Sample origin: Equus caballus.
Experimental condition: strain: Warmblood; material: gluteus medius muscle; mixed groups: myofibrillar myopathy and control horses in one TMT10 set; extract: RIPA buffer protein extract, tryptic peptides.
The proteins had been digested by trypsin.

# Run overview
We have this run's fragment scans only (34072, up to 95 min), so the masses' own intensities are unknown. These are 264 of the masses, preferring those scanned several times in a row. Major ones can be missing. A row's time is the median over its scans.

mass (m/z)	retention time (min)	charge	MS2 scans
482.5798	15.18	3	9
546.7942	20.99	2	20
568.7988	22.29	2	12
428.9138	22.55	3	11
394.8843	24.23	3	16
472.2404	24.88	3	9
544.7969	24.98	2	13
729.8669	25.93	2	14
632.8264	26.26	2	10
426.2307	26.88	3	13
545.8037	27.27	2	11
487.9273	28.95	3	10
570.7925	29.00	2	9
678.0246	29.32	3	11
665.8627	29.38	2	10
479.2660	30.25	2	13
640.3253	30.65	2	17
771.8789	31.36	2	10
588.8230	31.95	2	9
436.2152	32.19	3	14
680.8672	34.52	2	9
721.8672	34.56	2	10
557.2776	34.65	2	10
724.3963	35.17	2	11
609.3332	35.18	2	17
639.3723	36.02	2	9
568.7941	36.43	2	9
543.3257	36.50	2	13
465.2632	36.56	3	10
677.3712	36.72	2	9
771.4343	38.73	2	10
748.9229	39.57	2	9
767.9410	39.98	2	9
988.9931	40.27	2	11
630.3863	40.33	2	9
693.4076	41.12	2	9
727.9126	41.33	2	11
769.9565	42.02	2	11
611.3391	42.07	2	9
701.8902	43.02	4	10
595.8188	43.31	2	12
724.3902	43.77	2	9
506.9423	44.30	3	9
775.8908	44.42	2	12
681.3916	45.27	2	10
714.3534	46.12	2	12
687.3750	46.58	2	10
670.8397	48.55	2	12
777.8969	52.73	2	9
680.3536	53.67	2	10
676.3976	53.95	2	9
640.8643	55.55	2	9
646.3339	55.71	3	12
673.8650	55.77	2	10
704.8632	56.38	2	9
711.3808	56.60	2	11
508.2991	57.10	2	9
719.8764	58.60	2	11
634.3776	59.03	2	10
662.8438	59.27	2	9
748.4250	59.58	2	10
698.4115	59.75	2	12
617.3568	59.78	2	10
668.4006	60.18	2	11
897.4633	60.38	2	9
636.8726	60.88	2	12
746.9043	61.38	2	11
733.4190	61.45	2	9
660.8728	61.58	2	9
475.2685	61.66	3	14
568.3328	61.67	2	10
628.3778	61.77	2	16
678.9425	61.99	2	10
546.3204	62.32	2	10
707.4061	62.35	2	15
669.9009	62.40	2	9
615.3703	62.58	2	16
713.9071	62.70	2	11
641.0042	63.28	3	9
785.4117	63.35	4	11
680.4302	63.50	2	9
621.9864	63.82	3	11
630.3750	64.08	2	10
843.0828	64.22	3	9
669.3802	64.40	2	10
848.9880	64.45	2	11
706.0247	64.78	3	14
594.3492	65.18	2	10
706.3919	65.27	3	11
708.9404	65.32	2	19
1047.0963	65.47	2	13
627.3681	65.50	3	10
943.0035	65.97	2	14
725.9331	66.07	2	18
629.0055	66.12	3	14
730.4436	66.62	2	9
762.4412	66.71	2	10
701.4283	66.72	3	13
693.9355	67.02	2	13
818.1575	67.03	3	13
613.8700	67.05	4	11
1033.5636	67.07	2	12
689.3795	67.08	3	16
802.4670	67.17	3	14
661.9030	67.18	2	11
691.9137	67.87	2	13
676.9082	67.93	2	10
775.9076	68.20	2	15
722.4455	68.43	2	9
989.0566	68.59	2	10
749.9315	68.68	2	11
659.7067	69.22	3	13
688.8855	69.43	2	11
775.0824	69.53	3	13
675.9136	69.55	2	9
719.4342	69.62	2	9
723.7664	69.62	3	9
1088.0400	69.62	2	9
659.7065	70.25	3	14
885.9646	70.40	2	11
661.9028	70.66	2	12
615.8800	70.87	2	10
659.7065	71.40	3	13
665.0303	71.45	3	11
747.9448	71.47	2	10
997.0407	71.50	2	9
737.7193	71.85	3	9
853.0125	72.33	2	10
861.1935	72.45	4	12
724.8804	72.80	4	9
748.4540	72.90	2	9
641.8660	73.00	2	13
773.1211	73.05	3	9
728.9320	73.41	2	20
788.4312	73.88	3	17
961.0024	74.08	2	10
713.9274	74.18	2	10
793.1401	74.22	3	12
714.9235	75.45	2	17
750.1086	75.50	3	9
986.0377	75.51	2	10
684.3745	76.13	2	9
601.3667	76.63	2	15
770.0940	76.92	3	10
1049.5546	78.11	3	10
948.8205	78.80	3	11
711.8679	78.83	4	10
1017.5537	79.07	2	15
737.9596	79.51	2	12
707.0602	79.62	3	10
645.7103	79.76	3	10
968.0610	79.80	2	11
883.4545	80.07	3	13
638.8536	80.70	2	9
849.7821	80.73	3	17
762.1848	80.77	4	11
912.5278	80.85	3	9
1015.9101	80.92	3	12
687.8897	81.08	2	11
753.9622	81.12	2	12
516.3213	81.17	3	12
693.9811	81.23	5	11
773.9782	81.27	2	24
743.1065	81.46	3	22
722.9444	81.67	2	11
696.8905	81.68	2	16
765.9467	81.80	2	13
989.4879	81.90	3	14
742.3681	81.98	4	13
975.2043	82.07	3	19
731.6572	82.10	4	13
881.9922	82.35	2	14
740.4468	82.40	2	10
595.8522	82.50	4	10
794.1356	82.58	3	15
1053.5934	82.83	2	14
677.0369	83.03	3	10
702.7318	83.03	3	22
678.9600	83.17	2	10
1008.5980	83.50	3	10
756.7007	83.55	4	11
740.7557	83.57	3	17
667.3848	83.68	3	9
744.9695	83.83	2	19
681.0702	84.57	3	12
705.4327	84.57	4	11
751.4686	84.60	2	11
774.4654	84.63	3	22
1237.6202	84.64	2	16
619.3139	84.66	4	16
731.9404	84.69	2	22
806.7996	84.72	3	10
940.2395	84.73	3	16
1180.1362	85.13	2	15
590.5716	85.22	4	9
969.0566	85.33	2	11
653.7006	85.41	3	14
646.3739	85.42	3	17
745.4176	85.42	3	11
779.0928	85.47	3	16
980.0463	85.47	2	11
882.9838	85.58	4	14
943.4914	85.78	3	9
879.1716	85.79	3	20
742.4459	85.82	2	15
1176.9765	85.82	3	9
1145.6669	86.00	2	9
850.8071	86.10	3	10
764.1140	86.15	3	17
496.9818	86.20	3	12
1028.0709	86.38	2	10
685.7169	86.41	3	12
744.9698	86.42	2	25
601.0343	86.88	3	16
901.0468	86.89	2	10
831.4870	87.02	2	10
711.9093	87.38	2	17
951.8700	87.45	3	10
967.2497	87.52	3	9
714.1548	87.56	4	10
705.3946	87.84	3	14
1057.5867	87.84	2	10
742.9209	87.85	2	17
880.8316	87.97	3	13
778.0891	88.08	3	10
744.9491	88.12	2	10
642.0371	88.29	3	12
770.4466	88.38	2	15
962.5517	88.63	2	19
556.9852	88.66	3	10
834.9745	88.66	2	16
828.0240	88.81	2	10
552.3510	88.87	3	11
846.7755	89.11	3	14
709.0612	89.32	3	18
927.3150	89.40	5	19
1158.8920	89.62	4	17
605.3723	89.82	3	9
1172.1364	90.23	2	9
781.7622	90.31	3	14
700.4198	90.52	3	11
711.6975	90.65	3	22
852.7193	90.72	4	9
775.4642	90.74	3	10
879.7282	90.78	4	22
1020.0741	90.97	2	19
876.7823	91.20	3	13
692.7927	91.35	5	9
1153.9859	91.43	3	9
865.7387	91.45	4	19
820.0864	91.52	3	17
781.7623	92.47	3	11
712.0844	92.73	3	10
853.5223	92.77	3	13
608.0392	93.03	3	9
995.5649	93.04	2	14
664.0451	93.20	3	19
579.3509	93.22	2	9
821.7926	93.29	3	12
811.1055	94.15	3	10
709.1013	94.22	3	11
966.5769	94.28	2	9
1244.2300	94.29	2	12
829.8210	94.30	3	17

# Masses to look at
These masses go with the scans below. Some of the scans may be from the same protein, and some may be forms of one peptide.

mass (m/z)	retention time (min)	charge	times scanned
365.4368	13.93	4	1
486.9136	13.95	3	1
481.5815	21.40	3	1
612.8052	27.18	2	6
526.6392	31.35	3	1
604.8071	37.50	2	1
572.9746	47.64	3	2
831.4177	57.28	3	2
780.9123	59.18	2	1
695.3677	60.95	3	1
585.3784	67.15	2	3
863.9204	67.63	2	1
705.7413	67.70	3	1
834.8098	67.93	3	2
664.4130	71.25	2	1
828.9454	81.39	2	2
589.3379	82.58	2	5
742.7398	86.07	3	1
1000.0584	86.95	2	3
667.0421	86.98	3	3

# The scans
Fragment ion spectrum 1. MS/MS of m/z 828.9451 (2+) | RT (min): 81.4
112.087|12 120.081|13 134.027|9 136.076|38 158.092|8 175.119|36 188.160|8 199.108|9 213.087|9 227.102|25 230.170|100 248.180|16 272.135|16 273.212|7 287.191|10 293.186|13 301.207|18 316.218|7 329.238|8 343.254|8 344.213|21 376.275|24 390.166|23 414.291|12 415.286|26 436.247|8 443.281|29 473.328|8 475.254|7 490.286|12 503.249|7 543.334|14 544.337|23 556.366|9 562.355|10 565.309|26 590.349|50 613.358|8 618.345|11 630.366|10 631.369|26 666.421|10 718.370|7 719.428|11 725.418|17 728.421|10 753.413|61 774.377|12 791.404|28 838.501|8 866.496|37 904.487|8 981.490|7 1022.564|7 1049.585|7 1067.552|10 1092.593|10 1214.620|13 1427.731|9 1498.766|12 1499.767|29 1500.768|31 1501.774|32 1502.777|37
Proposed sequence: (+229.16)-GGVFYIPEYLNR (confidence 99%)
Annotated peaks: {"immonium R-NH3": 112.087, "immonium F": 120.081, "immonium Y": 136.076, "y1-NH3": 158.092, "y1": 175.119, "internal-PE-CO": 199.108, "internal-PE": 227.102, "intact tag": 230.170, "y2-NH3": 272.135, "b1": 287.191, "a2": 316.218, "b2": 344.213, "internal-PEY": 390.166, "a3": 415.286, "b3": 443.281, "internal-YIPE": 503.249, "a4": 562.355, "y4": 565.309, "b4": 590.349, "a5": 725.418, "b5": 753.413, "y6-NH3": 774.377, "y6": 791.404, "a6": 838.501, "b6": 866.496, "y7": 904.487, "y8": 1067.552, "b8": 1092.593, "y9": 1214.620}

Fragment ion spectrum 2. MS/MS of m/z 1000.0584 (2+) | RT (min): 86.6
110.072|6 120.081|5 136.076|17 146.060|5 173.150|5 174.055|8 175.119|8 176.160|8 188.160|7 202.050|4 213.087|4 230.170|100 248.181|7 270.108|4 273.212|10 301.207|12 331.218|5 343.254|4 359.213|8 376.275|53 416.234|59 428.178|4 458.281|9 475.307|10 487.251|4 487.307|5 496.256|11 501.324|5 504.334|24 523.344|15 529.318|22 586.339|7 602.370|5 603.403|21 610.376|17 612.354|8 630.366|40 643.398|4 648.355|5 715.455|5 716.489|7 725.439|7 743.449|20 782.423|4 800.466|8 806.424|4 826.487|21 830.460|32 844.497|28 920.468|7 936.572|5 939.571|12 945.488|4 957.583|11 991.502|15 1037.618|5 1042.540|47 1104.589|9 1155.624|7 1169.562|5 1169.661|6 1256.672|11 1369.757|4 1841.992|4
Proposed sequence: (+229.16)-ADLTITLPDGYSFK(+229.16) (confidence 99%)
Annotated peaks: {"immonium F": 120.081, "immonium Y": 136.076, "internal-PD": 213.087, "intact tag": 230.170, "internal-PDG": 270.108, "a1": 273.212, "b1": 301.207, "y1": 376.275, "b2": 416.234, "a3": 501.324, "y2": 523.344, "b3": 529.318, "a4": 602.370, "y3": 610.376, "b4-H2O": 612.354, "b4": 630.366, "a5": 715.455, "b5-H2O": 725.439, "b5": 743.449, "b6-H2O": 826.487, "y5": 830.460, "b6": 844.497, "b7-H2O": 939.571, "y6": 945.488, "b7": 957.583, "y7": 1042.540, "y8": 1155.624, "b9": 1169.661, "y9": 1256.672, "y10": 1369.757}

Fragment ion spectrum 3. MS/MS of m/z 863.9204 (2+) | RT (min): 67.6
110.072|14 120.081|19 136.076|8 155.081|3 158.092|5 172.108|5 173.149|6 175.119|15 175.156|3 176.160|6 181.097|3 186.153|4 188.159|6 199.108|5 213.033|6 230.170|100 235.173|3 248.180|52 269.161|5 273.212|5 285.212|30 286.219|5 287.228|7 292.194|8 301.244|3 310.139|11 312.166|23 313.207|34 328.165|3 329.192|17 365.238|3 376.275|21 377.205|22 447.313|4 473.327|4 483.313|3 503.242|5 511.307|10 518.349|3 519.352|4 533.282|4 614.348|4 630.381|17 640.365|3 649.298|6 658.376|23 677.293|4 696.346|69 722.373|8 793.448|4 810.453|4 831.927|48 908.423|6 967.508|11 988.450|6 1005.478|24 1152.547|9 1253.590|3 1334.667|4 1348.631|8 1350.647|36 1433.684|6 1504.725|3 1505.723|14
Proposed sequence: (+229.16)-M(+15.99)PTFPPDYGFPGR (confidence 99%)
Annotated peaks: {"immonium F": 120.081, "immonium Y": 136.076, "y1-NH3": 158.092, "y1": 175.119, "intact tag": 230.170, "internal-PPD": 310.139, "y3-NH3": 312.166, "y3": 329.192, "b1": 377.205, "y9 2+": 503.242, "b3-CH4SO": 511.307, "y5": 533.282, "b4-CH4SO": 658.376, "internal-PPDYGF": 677.293, "y6": 696.346, "b4": 722.373, "precursor-CH4SO 2+": 831.927, "y8": 908.423, "b7-CH4SO": 967.508, "y9-NH3": 988.450, "y9": 1005.478, "y10": 1152.547, "y11": 1253.590, "b10-CH4SO": 1334.667, "y12": 1350.647}

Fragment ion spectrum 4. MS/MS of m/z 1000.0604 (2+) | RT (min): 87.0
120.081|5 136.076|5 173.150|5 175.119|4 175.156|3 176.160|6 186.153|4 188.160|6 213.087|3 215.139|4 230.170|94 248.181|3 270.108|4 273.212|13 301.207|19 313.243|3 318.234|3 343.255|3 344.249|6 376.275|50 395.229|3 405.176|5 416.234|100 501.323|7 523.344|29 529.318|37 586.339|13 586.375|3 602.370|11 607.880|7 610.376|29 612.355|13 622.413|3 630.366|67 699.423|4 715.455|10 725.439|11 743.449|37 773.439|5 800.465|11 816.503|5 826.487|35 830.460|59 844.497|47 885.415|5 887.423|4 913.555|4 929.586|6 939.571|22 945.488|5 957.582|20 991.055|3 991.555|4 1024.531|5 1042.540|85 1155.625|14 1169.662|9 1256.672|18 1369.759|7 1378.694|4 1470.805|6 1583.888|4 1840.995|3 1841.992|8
The same precursor as scan 2 and at about the same time. Recurring here: scan 2's y2, y3, y5, y6, y7, y8, y9 and y10.
Proposed sequence: (+229.16)-ADLTITLPDGYSFK(+229.16) (confidence 99%)
Annotated peaks: {"immonium F": 120.081, "immonium Y": 136.076, "internal-PD": 213.087, "internal-LT": 215.139, "intact tag": 230.170, "internal-PDG": 270.108, "a1": 273.212, "b1": 301.207, "y1": 376.275, "b2": 416.234, "a3": 501.323, "y2": 523.344, "b3": 529.318, "a4": 602.370, "y3": 610.376, "b4-H2O": 612.355, "b4": 630.366, "a5": 715.455, "b5-H2O": 725.439, "b5": 743.449, "y4": 773.439, "a6": 816.503, "b6-H2O": 826.487, "y5": 830.460, "b6": 844.497, "a7": 929.586, "b7-H2O": 939.571, "y6": 945.488, "b7": 957.582, "precursor-H2O 2+": 991.055, "precursor-NH3 2+": 991.555, "y7-H2O": 1024.531, "y7": 1042.540, "y8": 1155.625, "b9": 1169.662, "y9": 1256.672, "y10": 1369.759, "y11": 1470.805, "y12": 1583.888}

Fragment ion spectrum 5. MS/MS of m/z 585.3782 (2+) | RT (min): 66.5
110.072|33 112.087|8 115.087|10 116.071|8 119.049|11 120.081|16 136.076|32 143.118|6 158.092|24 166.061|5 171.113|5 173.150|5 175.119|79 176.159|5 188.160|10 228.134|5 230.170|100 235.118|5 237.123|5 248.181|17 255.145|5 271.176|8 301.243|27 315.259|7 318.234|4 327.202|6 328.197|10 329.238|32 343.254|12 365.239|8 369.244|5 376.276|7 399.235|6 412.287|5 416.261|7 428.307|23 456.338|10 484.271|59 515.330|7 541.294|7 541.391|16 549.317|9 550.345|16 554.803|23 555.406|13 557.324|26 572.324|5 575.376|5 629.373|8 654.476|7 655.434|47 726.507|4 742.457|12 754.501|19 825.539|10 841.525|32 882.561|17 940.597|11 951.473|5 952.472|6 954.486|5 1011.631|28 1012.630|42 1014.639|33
Proposed sequence: (+229.16)-VVLNVAGLR (confidence 99%)
Annotated peaks: {"immonium R-NH3": 112.087, "y1-NH3": 158.092, "y1": 175.119, "internal-VAG": 228.134, "intact tag": 230.170, "y2-NH3": 271.176, "a1": 301.243, "internal-VLN": 327.202, "y3-NH3": 328.197, "b1": 329.238, "y4-NH3": 399.235, "y4": 416.261, "b2": 428.307, "y5": 515.330, "b3": 541.391, "y6": 629.373, "b4": 655.434, "a5": 726.507, "y7": 742.457, "b5": 754.501, "b6": 825.539, "y8": 841.525, "b7": 882.561}

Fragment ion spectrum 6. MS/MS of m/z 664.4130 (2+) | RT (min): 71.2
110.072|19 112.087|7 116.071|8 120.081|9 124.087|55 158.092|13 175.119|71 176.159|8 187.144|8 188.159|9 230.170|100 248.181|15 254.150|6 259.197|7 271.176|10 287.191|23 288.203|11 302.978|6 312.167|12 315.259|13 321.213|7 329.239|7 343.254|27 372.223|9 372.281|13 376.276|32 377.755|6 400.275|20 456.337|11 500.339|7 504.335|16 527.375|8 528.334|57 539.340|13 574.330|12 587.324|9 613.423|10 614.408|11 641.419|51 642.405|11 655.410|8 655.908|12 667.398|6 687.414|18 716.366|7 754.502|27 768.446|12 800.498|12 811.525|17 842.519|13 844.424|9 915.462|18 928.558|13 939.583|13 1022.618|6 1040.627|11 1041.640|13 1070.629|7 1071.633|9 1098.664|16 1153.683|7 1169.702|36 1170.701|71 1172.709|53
Proposed sequence: (+229.16)-GLQILGQTLR (confidence 99%)
Annotated peaks: {"immonium R-NH3": 112.087, "y1-NH3": 158.092, "y1": 175.119, "intact tag": 230.170, "a1": 259.197, "y2-NH3": 271.176, "b1": 287.191, "y2": 288.203, "y3-NH3": 372.223, "a2": 372.281, "b2": 400.275, "a3": 500.339, "b3": 528.334, "y5": 574.330, "a4": 613.423, "b4": 641.419, "precursor-H2O 2+": 655.410, "precursor-NH3 2+": 655.908, "y6": 687.414, "b5": 754.502, "y7": 800.498, "b6": 811.525, "y8": 928.558, "b7": 939.583, "b8-H2O": 1022.618, "b8": 1040.627, "y9": 1041.640}
Probably mixed in: (+229.16)-IEDEQALAM(+15.99)QLQK(+229.16)/3 at m/z 664.37, with y1 376.276, y2 504.335, b3 587.324, b4 716.366, b5 844.424, b6 915.462

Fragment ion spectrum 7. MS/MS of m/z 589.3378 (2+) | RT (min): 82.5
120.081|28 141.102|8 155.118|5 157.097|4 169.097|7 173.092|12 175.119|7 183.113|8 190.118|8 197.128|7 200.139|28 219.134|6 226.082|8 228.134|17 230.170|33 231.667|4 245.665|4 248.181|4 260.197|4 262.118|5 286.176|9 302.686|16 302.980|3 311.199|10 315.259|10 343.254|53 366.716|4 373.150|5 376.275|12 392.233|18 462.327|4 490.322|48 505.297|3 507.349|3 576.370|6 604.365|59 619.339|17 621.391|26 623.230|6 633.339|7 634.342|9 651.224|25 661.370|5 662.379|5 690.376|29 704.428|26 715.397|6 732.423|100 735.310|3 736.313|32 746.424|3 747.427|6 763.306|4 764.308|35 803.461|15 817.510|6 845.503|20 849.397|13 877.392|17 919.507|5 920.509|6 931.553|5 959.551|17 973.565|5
Proposed sequence: (+229.16)-LFNQINIS (confidence 99%)
Annotated peaks: {"immonium F": 120.081, "y2": 219.134, "intact tag": 230.170, "a1": 315.259, "b1": 343.254, "a2": 462.327, "b2": 490.322, "a3": 576.370, "b3": 604.365, "a4": 704.428, "b4-NH3": 715.397, "b4": 732.423, "a5": 817.510, "b5": 845.503, "a6": 931.553, "b6": 959.551}

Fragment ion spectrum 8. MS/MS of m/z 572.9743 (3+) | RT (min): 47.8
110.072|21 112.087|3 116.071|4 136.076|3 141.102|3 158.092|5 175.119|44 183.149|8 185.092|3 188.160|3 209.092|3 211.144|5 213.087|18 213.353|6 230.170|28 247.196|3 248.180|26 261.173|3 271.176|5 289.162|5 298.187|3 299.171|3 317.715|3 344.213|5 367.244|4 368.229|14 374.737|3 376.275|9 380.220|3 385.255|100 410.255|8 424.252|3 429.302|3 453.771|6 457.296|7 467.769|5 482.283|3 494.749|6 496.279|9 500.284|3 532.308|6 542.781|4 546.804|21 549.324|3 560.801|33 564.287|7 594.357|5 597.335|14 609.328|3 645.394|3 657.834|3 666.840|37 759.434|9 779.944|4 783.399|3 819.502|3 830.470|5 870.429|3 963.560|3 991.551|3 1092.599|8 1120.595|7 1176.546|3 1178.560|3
Proposed sequence: (+229.16)-RYLGGASGEPDPLR (confidence 99%)
Annotated peaks: {"immonium R-NH3": 112.087, "immonium Y": 136.076, "y1-NH3": 158.092, "y1": 175.119, "internal-PL-CO": 183.149, "internal-PD-CO": 185.092, "internal-PL": 211.144, "internal-PD": 213.087, "intact tag": 230.170, "y2-NH3": 271.176, "y5 2+": 299.171, "y3-H2O": 367.244, "y3-NH3": 368.229, "b5-NH3 2+": 380.220, "y3": 385.255, "b6 2+": 424.252, "b7 2+": 467.769, "b8 2+": 496.279, "y4": 500.284, "b2-NH3": 532.308, "b9 2+": 560.801, "y5": 597.335, "b10 2+": 609.328, "b3-NH3": 645.394, "b11-H2O 2+": 657.834, "b11 2+": 666.840, "b5-NH3": 759.434, "y7": 783.399, "b6-NH3": 830.470, "y8": 870.429, "a8": 963.560, "b8": 991.551, "a9": 1092.599, "b9": 1120.595}

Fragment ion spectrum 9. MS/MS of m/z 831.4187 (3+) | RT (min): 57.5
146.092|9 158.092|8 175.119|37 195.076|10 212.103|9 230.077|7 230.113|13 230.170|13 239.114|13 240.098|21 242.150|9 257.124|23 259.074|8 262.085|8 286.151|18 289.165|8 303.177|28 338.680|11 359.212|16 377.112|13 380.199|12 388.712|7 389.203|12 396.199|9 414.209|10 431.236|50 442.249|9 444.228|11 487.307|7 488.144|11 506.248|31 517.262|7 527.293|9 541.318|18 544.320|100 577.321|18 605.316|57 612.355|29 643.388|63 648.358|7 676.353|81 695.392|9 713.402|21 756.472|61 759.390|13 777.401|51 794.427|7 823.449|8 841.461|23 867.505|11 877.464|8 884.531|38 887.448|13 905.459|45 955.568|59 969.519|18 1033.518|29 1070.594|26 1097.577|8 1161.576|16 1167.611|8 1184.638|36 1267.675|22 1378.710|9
Proposed sequence: (+229.16)-EM(+15.99)VATQQQM(+15.99)NDAQLVLQQR (confidence 99%)
Annotated peaks: {"y1-NH3": 158.092, "y1": 175.119, "internal-TQ-H2O": 212.103, "internal-ND": 230.077, "internal-TQ": 230.113, "intact tag": 230.170, "internal-QL": 242.150, "internal-QQ": 257.124, "internal-M(+15.99)N": 262.085, "y2-NH3": 286.151, "y2": 303.177, "b1": 359.212, "internal-M(+15.99)ND": 377.112, "y3-NH3": 414.209, "y3": 431.236, "b2-CH4SO": 442.249, "b2": 506.248, "y4-NH3": 527.293, "b3-CH4SO": 541.318, "y4": 544.320, "a3": 577.321, "b3": 605.316, "b4-CH4SO": 612.355, "y5": 643.388, "a4": 648.358, "b4": 676.353, "b5-CH4SO": 713.402, "y6": 756.472, "b5-H2O": 759.390, "b5": 777.401, "b6-CH4SO": 841.461, "y7-NH3": 867.505, "a6": 877.464, "y7": 884.531, "b6-H2O": 887.448, "b6": 905.459, "y8": 955.568, "b7-CH4SO": 969.519, "b7": 1033.518, "y9": 1070.594, "b8-CH4SO": 1097.577, "b8": 1161.576, "y10-NH3": 1167.611, "y10": 1184.638, "y11-CH4SO": 1267.675}

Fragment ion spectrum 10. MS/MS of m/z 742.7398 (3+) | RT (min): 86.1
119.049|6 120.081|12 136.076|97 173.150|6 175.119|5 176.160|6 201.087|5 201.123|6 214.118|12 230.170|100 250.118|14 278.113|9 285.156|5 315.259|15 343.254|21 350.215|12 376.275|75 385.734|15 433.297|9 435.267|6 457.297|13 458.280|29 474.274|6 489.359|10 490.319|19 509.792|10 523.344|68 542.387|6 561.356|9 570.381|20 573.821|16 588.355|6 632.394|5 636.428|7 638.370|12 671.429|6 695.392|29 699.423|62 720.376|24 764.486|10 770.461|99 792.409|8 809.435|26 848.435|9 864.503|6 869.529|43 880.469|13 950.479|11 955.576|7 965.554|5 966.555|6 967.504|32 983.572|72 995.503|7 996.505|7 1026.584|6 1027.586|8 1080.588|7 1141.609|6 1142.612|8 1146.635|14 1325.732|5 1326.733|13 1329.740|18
Proposed sequence: (+229.16)-LNLEAVNYLSANGDFK(+229.16) (confidence 99%)
Annotated peaks: {"immonium F": 120.081, "immonium Y": 136.076, "internal-EA": 201.087, "internal-LS": 201.123, "internal-VN": 214.118, "intact tag": 230.170, "internal-NY-CO": 250.118, "internal-NY": 278.113, "internal-AVN": 285.156, "a1": 315.259, "b1": 343.254, "y1": 376.275, "b2": 457.297, "y2": 523.344, "a3": 542.387, "b3": 570.381, "y3": 638.370, "a4": 671.429, "y4": 695.392, "b4": 699.423, "y11-NH3 2+": 720.376, "b5": 770.461, "y5-NH3": 792.409, "y5": 809.435, "b6": 869.529, "y6": 880.469, "y7-NH3": 950.479, "a7": 955.576, "b7-H2O": 965.554, "b7-H2O isotope": 966.555, "y7": 967.504, "b7": 983.572, "y8": 1080.588, "b8": 1146.635}

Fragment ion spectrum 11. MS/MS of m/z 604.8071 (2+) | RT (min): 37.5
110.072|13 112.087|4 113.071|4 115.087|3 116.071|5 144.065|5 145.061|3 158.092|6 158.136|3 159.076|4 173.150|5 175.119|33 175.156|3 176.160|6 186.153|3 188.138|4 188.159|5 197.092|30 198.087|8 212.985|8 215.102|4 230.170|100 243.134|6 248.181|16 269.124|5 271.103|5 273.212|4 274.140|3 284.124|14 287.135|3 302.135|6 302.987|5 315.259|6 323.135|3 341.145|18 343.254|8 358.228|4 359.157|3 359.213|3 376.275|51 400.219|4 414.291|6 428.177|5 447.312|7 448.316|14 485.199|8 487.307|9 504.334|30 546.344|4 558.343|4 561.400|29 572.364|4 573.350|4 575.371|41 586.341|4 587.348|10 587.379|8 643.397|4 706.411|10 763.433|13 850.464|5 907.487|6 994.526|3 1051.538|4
Proposed sequence: (+42.01)-TASGSGMAQK(+229.16) (confidence 99%)
Annotated peaks: {"a1": 116.071, "b1": 144.065, "internal-SG": 145.061, "internal-AS": 159.076, "b2-H2O": 197.092, "b2": 215.102, "intact tag": 230.170, "a3": 274.140, "b3-H2O": 284.124, "b3": 302.135, "b4-H2O": 341.145, "b4": 359.157, "y1": 376.275, "b5-H2O": 428.177, "b6-H2O": 485.199, "y2-NH3": 487.307, "y2": 504.334, "y3-NH3": 558.343, "y3": 575.371, "y4": 706.411, "y5": 763.433, "y6": 850.464, "y7": 907.487, "y8": 994.526}

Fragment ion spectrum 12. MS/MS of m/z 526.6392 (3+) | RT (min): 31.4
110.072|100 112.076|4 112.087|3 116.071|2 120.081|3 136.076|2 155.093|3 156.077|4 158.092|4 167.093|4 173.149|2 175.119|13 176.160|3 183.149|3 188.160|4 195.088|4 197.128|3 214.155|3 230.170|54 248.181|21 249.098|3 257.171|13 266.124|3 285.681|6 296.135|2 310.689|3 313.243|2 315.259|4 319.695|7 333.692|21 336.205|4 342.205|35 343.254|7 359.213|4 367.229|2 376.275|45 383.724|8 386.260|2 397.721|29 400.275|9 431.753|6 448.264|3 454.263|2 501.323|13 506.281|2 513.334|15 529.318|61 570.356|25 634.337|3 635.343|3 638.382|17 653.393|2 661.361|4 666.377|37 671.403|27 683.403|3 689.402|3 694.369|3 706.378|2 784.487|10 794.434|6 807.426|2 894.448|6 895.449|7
Proposed sequence: (+229.16)-IGEHQLTGHK(+229.16) (confidence 99%)
Annotated peaks: {"immonium H": 110.072, "internal-GH-CO": 167.093, "internal-GH": 195.088, "intact tag": 230.170, "y2 2+": 257.171, "internal-HQ": 266.124, "y3 2+": 285.681, "internal-TGH": 296.135, "a1": 315.259, "b4 2+": 333.692, "y4 2+": 336.205, "b1": 343.254, "y1": 376.275, "b5 2+": 397.721, "b2": 400.275, "y6-NH3 2+": 448.264, "b6 2+": 454.263, "a3": 501.323, "y2": 513.334, "b3": 529.318, "y3": 570.356, "a4": 638.382, "y4-H2O": 653.393, "b4": 666.377, "y4": 671.403, "y5": 784.487, "b5": 794.434}

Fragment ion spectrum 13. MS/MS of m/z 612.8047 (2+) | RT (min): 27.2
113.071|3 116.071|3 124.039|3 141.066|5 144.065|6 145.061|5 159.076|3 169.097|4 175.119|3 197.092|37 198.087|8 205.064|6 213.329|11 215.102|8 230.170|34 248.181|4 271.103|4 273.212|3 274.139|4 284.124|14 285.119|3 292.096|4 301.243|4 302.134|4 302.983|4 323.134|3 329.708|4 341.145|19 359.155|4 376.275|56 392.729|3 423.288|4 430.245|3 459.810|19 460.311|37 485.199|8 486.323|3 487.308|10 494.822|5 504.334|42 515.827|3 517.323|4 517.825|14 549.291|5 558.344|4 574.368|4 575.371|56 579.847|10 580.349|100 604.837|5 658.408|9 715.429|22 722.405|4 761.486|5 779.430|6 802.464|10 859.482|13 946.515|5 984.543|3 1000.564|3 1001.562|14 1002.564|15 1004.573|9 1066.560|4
Against scan 11, this peptide measures about 16.00 Da heavier. The peaks in common include that scan's b1, b2, b3, b4, y1, y2 and y3. Moved by the same mass: scan 11's y4 to 722.405, y5 to 779.430.
Proposed sequence: (+42.01)-TASGSGM(+15.99)AQK(+229.16) (confidence 99%)
Annotated peaks: {"a1": 116.071, "b1": 144.065, "b2-H2O": 197.092, "b2": 215.102, "intact tag": 230.170, "a3": 274.139, "b3-H2O": 284.124, "internal-SGM(+15.99)": 292.096, "b3": 302.134, "b4-H2O": 341.145, "b4": 359.155, "y1": 376.275, "b6-H2O": 485.199, "y2-H2O": 486.323, "y2-NH3": 487.308, "y2": 504.334, "y3-NH3": 558.344, "y3": 575.371, "y4-CH4SO": 658.408, "y5-CH4SO": 715.429, "y4": 722.405, "y5": 779.430, "y6-CH4SO": 802.464, "y7-CH4SO": 859.482, "y8-CH4SO": 946.515}

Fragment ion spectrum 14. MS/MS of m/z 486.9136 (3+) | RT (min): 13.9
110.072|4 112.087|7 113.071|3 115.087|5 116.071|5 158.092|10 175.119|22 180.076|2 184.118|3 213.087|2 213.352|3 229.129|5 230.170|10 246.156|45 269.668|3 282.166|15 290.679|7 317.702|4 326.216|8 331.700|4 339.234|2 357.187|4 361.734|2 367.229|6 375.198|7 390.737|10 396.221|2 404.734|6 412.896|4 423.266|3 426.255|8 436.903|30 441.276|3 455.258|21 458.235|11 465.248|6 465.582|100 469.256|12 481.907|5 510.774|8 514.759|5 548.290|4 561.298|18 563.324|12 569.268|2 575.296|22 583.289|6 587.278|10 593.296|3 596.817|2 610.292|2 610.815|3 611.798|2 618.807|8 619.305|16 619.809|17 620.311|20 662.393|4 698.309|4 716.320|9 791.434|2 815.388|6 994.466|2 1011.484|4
Proposed sequence: (+229.16)-HGRVEEM(+15.99)EAR (confidence 99%)
Annotated peaks: {"immonium H": 110.072, "immonium R-NH3": 112.087, "y1-NH3": 158.092, "y1": 175.119, "b1 2+": 184.118, "y2-NH3": 229.129, "intact tag": 230.170, "y2": 246.156, "b3-NH3 2+": 282.166, "b3 2+": 290.679, "b4-NH3 2+": 331.700, "a1": 339.234, "y3-H2O": 357.187, "b1": 367.229, "y3": 375.198, "b5-NH3 2+": 396.221, "b5 2+": 404.734, "y4-CH4SO": 458.235, "precursor-CH4SO 3+": 465.582, "b6 2+": 469.256, "b3-NH3": 563.324, "y5-CH4SO": 587.278, "b4-NH3": 662.393, "y6-CH4SO": 716.320, "b5-NH3": 791.434, "y7-CH4SO": 815.388}

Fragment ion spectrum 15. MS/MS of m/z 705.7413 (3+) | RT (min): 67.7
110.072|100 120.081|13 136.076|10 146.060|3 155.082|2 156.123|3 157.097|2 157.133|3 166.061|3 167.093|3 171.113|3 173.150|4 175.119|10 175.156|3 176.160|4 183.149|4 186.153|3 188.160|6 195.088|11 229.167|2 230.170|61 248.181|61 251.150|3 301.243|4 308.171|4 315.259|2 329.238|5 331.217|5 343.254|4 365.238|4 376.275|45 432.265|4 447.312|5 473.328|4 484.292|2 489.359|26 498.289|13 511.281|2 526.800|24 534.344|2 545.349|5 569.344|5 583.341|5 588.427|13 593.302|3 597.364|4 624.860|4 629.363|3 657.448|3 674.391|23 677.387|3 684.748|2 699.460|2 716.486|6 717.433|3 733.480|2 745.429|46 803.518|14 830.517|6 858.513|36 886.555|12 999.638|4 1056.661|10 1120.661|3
Proposed sequence: (+229.16)-TTIEAIHGLM(+15.99)SQVIK(+229.16) (confidence 99%)
Annotated peaks: {"immonium H": 110.072, "internal-HG-CO": 167.093, "internal-GL": 171.113, "internal-HG": 195.088, "intact tag": 230.170, "internal-IH": 251.150, "internal-IHG": 308.171, "b1": 331.217, "y1": 376.275, "b2": 432.265, "y2": 489.359, "b7 2+": 498.289, "b8 2+": 526.800, "b3": 545.349, "b9 2+": 583.341, "y3": 588.427, "y9-CH4SO 2+": 597.364, "y9 2+": 629.363, "b4": 674.391, "y10-NH3 2+": 677.387, "y4-NH3": 699.460, "y4": 716.486, "a5": 717.433, "b5": 745.429, "y5": 803.518, "a6": 830.517, "b6": 858.513, "y6-CH4SO": 886.555, "y7-CH4SO": 999.638, "y8-CH4SO": 1056.661, "y8": 1120.661}

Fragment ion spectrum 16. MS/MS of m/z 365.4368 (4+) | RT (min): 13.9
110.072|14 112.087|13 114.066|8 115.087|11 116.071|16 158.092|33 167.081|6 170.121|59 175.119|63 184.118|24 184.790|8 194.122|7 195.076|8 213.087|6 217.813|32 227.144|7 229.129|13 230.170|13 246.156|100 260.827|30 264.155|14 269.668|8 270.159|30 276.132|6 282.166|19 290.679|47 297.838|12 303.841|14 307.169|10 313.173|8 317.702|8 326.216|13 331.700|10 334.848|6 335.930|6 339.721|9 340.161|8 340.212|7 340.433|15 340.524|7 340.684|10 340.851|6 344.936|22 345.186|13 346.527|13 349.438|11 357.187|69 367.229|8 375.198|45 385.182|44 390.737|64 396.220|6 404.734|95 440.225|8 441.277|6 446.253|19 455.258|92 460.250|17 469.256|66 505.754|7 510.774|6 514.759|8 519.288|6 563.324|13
Same neutral mass as scan 14, at another charge and at about the same time. The peaks in common include scan 14's b1, b1 2+, b3 2+, b5 2+, b6 2+, y1, y2 and y3.
Proposed sequence: (+229.16)-HGRVEEM(+15.99)EAR (confidence 99%)
Annotated peaks: {"immonium H": 110.072, "immonium R-NH3": 112.087, "y1-NH3": 158.092, "y1": 175.119, "b1 2+": 184.118, "b3 3+": 194.122, "b4 3+": 227.144, "y2-NH3": 229.129, "intact tag": 230.170, "y2": 246.156, "b5 3+": 270.159, "b3-NH3 2+": 282.166, "b3 2+": 290.679, "b6 3+": 313.173, "b4-NH3 2+": 331.700, "b4 2+": 340.212, "precursor-CH4SO 4+": 349.438, "y3-H2O": 357.187, "b1": 367.229, "y3": 375.198, "b5-NH3 2+": 396.220, "b5 2+": 404.734, "b6-H2O 2+": 460.250, "b6 2+": 469.256, "b3-NH3": 563.324}

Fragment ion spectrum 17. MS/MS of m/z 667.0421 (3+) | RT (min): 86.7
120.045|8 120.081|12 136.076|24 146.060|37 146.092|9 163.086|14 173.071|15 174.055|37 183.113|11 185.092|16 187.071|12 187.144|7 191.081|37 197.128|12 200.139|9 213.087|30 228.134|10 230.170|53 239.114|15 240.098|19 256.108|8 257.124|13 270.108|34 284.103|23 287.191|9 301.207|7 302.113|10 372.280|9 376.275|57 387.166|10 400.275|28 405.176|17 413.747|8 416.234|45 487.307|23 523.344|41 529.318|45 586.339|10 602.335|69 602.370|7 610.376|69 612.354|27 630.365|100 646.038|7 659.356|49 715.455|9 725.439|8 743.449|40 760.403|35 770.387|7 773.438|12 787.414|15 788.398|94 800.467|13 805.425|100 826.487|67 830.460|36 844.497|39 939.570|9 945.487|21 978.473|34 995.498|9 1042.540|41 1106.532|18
The same neutral mass as scan 4, in a different charge state and at about the same time. Shared peaks include scan 4's b6, y1, y2, y3, y4, y5, y6 and y7.
Proposed sequence: (+229.16)-ADLTITLPDGYSFK(+229.16) (confidence 99%)
Annotated peaks: {"immonium F": 120.081, "immonium Y": 136.076, "internal-PD-CO": 185.092, "internal-PD": 213.087, "intact tag": 230.170, "internal-PDG": 270.108, "b1": 301.207, "y1": 376.275, "b2": 416.234, "y2": 523.344, "b3": 529.318, "a4": 602.370, "y3": 610.376, "b4-H2O": 612.354, "b4": 630.365, "a5": 715.455, "b5-H2O": 725.439, "b5": 743.449, "y4": 773.438, "b6-H2O": 826.487, "y5": 830.460, "b6": 844.497, "b7-H2O": 939.570, "y6": 945.487, "y7": 1042.540}

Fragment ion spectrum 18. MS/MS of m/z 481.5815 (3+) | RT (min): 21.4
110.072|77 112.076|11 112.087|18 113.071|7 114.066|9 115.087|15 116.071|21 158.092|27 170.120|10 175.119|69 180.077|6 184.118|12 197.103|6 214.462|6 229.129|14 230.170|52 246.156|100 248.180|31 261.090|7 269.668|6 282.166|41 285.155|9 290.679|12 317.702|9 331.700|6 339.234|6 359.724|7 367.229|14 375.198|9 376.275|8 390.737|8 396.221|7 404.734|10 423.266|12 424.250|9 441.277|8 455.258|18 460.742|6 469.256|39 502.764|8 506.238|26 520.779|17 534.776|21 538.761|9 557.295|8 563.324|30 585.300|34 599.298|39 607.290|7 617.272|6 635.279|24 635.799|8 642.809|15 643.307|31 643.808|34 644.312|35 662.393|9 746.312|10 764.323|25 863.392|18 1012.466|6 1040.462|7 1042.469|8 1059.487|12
Compared with scan 16, this peptide measures about 16.00 Da lighter. The peaks in common include that scan's b1, b1 2+, b3 2+, b5 2+, b6 2+, y1, y2 and y3.
Proposed sequence: (+229.16)-HGRVEEMEAR (confidence 99%)
Annotated peaks: {"immonium H": 110.072, "immonium R-NH3": 112.087, "y1-NH3": 158.092, "y1": 175.119, "b1 2+": 184.118, "y2-NH3": 229.129, "intact tag": 230.170, "y2": 246.156, "internal-EM": 261.090, "b3-NH3 2+": 282.166, "b3 2+": 290.679, "b4-NH3 2+": 331.700, "a1": 339.234, "b1": 367.229, "y3": 375.198, "b5-NH3 2+": 396.221, "b5 2+": 404.734, "b2": 424.250, "b6-NH3 2+": 460.742, "b6 2+": 469.256, "y4": 506.238, "b7 2+": 534.776, "y9 2+": 538.761, "b3-NH3": 563.324, "b8 2+": 599.298, "y5-H2O": 617.272, "y5": 635.279, "b4-NH3": 662.393, "y6-H2O": 746.312, "y6": 764.323, "y7": 863.392, "y9-NH3": 1059.487}

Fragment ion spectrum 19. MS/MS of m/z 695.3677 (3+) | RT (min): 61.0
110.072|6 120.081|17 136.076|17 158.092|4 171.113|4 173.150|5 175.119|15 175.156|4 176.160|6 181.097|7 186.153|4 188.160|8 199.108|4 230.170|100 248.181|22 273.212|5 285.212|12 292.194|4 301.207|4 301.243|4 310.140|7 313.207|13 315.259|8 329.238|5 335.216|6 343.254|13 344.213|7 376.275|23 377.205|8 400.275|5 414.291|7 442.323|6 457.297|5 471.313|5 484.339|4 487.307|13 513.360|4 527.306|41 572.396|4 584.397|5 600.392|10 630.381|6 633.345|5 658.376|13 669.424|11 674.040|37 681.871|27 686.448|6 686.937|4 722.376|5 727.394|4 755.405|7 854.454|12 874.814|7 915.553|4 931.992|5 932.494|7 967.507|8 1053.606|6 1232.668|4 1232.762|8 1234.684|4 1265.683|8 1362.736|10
Compared with scan 3, this peptide measures about 357.26 Da heavier. Shared peaks include scan 3's b1 and b4. Shifted by that mass, divided by the ion's charge: scan 3's y3 to 686.448 (y4 here), y6 to 1053.606 (y7 here), y8 to 1265.683 (y9 here), y9 to 1362.736 (y10 here), y9 2+ to 681.871 (y10 2+ here).
Proposed sequence: (+229.16)-M(+15.99)PTFPPDYGFPGRK(+229.16) (confidence 99%)
Annotated peaks: {"immonium F": 120.081, "immonium Y": 136.076, "intact tag": 230.170, "internal-PPD": 310.140, "y4-NH3 2+": 335.216, "y1": 376.275, "b1": 377.205, "y7 2+": 527.306, "y9 2+": 633.345, "b4-CH4SO": 658.376, "y4-NH3": 669.424, "precursor-CH4SO 3+": 674.040, "y10 2+": 681.871, "y4": 686.448, "b4": 722.376, "y11 2+": 755.405, "y13 2+": 854.454, "b7-CH4SO": 967.507, "y7": 1053.606, "y9": 1265.683, "y10": 1362.736}

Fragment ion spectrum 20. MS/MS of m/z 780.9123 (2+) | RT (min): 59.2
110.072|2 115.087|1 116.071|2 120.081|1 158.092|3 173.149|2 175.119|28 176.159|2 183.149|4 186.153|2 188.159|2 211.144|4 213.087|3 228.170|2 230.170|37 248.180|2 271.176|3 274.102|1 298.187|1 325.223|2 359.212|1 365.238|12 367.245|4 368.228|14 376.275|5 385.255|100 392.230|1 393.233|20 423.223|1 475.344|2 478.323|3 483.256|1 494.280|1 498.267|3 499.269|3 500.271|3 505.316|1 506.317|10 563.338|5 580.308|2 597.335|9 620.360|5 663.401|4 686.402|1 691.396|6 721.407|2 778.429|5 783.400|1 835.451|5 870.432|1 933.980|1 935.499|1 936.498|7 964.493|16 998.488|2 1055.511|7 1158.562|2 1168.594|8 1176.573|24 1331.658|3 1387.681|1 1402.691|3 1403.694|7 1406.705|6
Compared with scan 8, the neutral mass is about 156.09 Da lighter. Shared peaks include that scan's y1, y3, y5, y7 and y8. Moved by the same mass: scan 8's b8 to 835.451 (b7 here), b9 to 964.493 (b8 here).
Proposed sequence: (+229.16)-YLGGASGEPDPLR (confidence 99%)
Annotated peaks: {"y1-NH3": 158.092, "y1": 175.119, "internal-PL-CO": 183.149, "internal-PL": 211.144, "internal-PD": 213.087, "intact tag": 230.170, "y2-NH3": 271.176, "internal-SGE": 274.102, "a1": 365.238, "y3-H2O": 367.245, "y3-NH3": 368.228, "y3": 385.255, "b1": 393.233, "internal-PDPL": 423.223, "a2": 478.323, "y4-NH3": 483.256, "b2": 506.317, "b3": 563.338, "y5-NH3": 580.308, "y5": 597.335, "b4": 620.360, "a5": 663.401, "b5": 691.396, "b6": 778.429, "y7": 783.400, "b7": 835.451, "y8": 870.432, "a8": 936.498, "b8": 964.493, "y10": 998.488, "y11": 1055.511, "b10-H2O": 1158.562, "y12": 1168.594, "b10": 1176.573}

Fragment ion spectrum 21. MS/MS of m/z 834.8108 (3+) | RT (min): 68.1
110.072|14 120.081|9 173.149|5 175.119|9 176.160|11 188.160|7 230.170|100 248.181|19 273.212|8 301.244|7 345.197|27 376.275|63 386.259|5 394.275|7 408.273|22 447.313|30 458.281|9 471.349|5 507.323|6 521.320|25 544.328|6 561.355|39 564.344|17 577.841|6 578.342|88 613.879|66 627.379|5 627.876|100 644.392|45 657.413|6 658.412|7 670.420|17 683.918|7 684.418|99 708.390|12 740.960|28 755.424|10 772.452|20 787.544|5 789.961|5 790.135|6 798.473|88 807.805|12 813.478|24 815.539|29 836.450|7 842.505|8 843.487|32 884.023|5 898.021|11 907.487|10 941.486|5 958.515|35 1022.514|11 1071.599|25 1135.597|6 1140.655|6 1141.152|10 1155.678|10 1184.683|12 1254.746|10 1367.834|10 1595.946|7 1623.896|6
Proposed sequence: (+229.16)-DLK(+229.16)PENVLLDAQM(+15.99)NAK(+229.16) (confidence 99%)
Annotated peaks: {"intact tag": 230.170, "b1": 345.197, "y1": 376.275, "b3 2+": 408.273, "y2": 447.313, "b2": 458.281, "internal-LK(+229.16)": 471.349, "b5 2+": 521.320, "y3-NH3": 544.328, "y3": 561.355, "b6 2+": 578.342, "b7 2+": 627.876, "y4-CH4SO": 644.392, "b8 2+": 684.418, "y4": 708.390, "b9 2+": 740.960, "y5-CH4SO": 772.452, "a3": 787.544, "b10-NH3 2+": 789.961, "b10 2+": 798.473, "precursor-CH4SO 3+": 813.478, "b3": 815.539, "y5": 836.450, "y6-CH4SO": 843.487, "b12 2+": 898.021, "y6": 907.487, "y7-CH4SO": 958.515, "y7": 1022.514, "y8-CH4SO": 1071.599, "y8": 1135.597, "b6": 1155.678, "y9-CH4SO": 1184.683, "b7": 1254.746, "b8": 1367.834, "b10": 1595.946, "y13-CH4SO": 1623.896}

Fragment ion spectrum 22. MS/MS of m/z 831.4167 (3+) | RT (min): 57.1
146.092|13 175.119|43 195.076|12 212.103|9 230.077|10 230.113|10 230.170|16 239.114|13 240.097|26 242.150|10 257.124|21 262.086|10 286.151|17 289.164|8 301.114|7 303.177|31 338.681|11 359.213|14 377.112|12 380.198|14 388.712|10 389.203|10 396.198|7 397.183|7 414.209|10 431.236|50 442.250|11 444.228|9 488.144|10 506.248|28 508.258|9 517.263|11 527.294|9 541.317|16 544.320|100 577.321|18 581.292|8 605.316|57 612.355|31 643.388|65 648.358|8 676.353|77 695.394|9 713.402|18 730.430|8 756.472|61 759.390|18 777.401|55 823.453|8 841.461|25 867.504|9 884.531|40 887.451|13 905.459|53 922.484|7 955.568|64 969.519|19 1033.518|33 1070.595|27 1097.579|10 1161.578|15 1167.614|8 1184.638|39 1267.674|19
Same precursor as scan 9 and at about the same time. The peaks in common include scan 9's y3, y4, y5, y6, y7, y8, y9 and y10.
Proposed sequence: (+229.16)-EM(+15.99)VATQQQM(+15.99)NDAQLVLQQR (confidence 99%)
Annotated peaks: {"y1": 175.119, "internal-TQ-H2O": 212.103, "internal-ND": 230.077, "internal-TQ": 230.113, "intact tag": 230.170, "internal-QL": 242.150, "internal-QQ": 257.124, "internal-M(+15.99)N": 262.086, "y2-NH3": 286.151, "internal-NDA": 301.114, "y2": 303.177, "b1": 359.213, "internal-M(+15.99)ND": 377.112, "y3-NH3": 414.209, "y3": 431.236, "b2-CH4SO": 442.250, "b2": 506.248, "y4-NH3": 527.294, "b3-CH4SO": 541.317, "y4": 544.320, "a3": 577.321, "b3": 605.316, "b4-CH4SO": 612.355, "y5": 643.388, "a4": 648.358, "b4": 676.353, "b5-CH4SO": 713.402, "y6": 756.472, "b5-H2O": 759.390, "b5": 777.401, "b6-CH4SO": 841.461, "y7-NH3": 867.504, "y7": 884.531, "b6-H2O": 887.451, "b6": 905.459, "y8": 955.568, "b7-CH4SO": 969.519, "b7": 1033.518, "y9": 1070.595, "b8-CH4SO": 1097.579, "b8": 1161.578, "y10-NH3": 1167.614, "y10": 1184.638, "y11-CH4SO": 1267.674}

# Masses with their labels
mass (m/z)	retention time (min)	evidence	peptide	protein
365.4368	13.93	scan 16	(+229.16)-HGRVEEM(+15.99)EAR	PRKAA2
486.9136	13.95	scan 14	(+229.16)-HGRVEEM(+15.99)EAR	PRKAA2
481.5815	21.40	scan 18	(+229.16)-HGRVEEMEAR	PRKAA2
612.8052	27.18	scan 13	(+42.01)-TASGSGM(+15.99)AQK(+229.16)	COP9 signalosome complex subunit 5 (A0A9R1SEI5)
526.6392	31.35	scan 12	(+229.16)-IGEHQLTGHK(+229.16)	PRKAA2
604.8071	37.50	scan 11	(+42.01)-TASGSGMAQK(+229.16)	COP9 signalosome complex subunit 5 (A0A9R1SEI5)
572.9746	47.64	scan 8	(+229.16)-RYLGGASGEPDPLR	NDUFB7
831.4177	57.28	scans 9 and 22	(+229.16)-EM(+15.99)VATQQQM(+15.99)NDAQLVLQQR	NDUFB7
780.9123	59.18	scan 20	(+229.16)-YLGGASGEPDPLR	NDUFB7
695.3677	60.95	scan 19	(+229.16)-M(+15.99)PTFPPDYGFPGRK(+229.16)	NDUFB7
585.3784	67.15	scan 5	(+229.16)-VVLNVAGLR	KCNA7
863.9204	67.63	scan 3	(+229.16)-M(+15.99)PTFPPDYGFPGR	NDUFB7
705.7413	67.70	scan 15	(+229.16)-TTIEAIHGLM(+15.99)SQVIK(+229.16)	COP9 signalosome complex subunit 5 (A0A9R1SEI5)
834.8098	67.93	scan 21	(+229.16)-DLK(+229.16)PENVLLDAQM(+15.99)NAK(+229.16)	PRKAA2
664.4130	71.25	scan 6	(+229.16)-GLQILGQTLR	KCNA7
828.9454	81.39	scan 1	(+229.16)-GGVFYIPEYLNR	PRKAA2
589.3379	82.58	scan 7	(+229.16)-LFNQINIS	COP9 signalosome complex subunit 5 (A0A9R1SEI5)
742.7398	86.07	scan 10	(+229.16)-LNLEAVNYLSANGDFK(+229.16)	Galectin (A0A9L0STW5)
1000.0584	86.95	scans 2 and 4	(+229.16)-ADLTITLPDGYSFK(+229.16)	Galectin (A0A9L0STW5)
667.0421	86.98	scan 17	(+229.16)-ADLTITLPDGYSFK(+229.16)	Galectin (A0A9L0STW5)

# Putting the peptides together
- Scans 1, 12, 14, 16, 18 and 21: 4 peptides of 5'-AMP-activated protein kinase catalytic subunit alpha-2 (PRKAA2, Q2LGF9). These scans cover residues 32-41, 108-117, 139-154 and 228-239 of its 552 residues.
- Scans 2, 4, 10 and 17: 2 peptides of Galectin (A0A9L0STW5). These scans cover residues 182-195 and 200-215 of its 222 residues.
- Scans 3, 8, 9, 19, 20 and 22: 5 peptides of NADH dehydrogenase [ubiquinone] 1 beta subcomplex subunit 7 (NDUFB7, F6QMH7). These scans cover residues 8-35 and 38-56 of its 137 residues.
- Scans 5 and 6: 2 peptides of Potassium voltage-gated channel subfamily A member 7 (KCNA7, A0A9L0RPF1). These scans cover residues 128-136 and 408-417 of its 567 residues.
- Scans 7, 11, 13 and 15: 3 peptides of COP9 signalosome complex subunit 5 (A0A9R1SEI5). These scans cover residues 2-11, 310-324 and 327-334 of its 334 residues.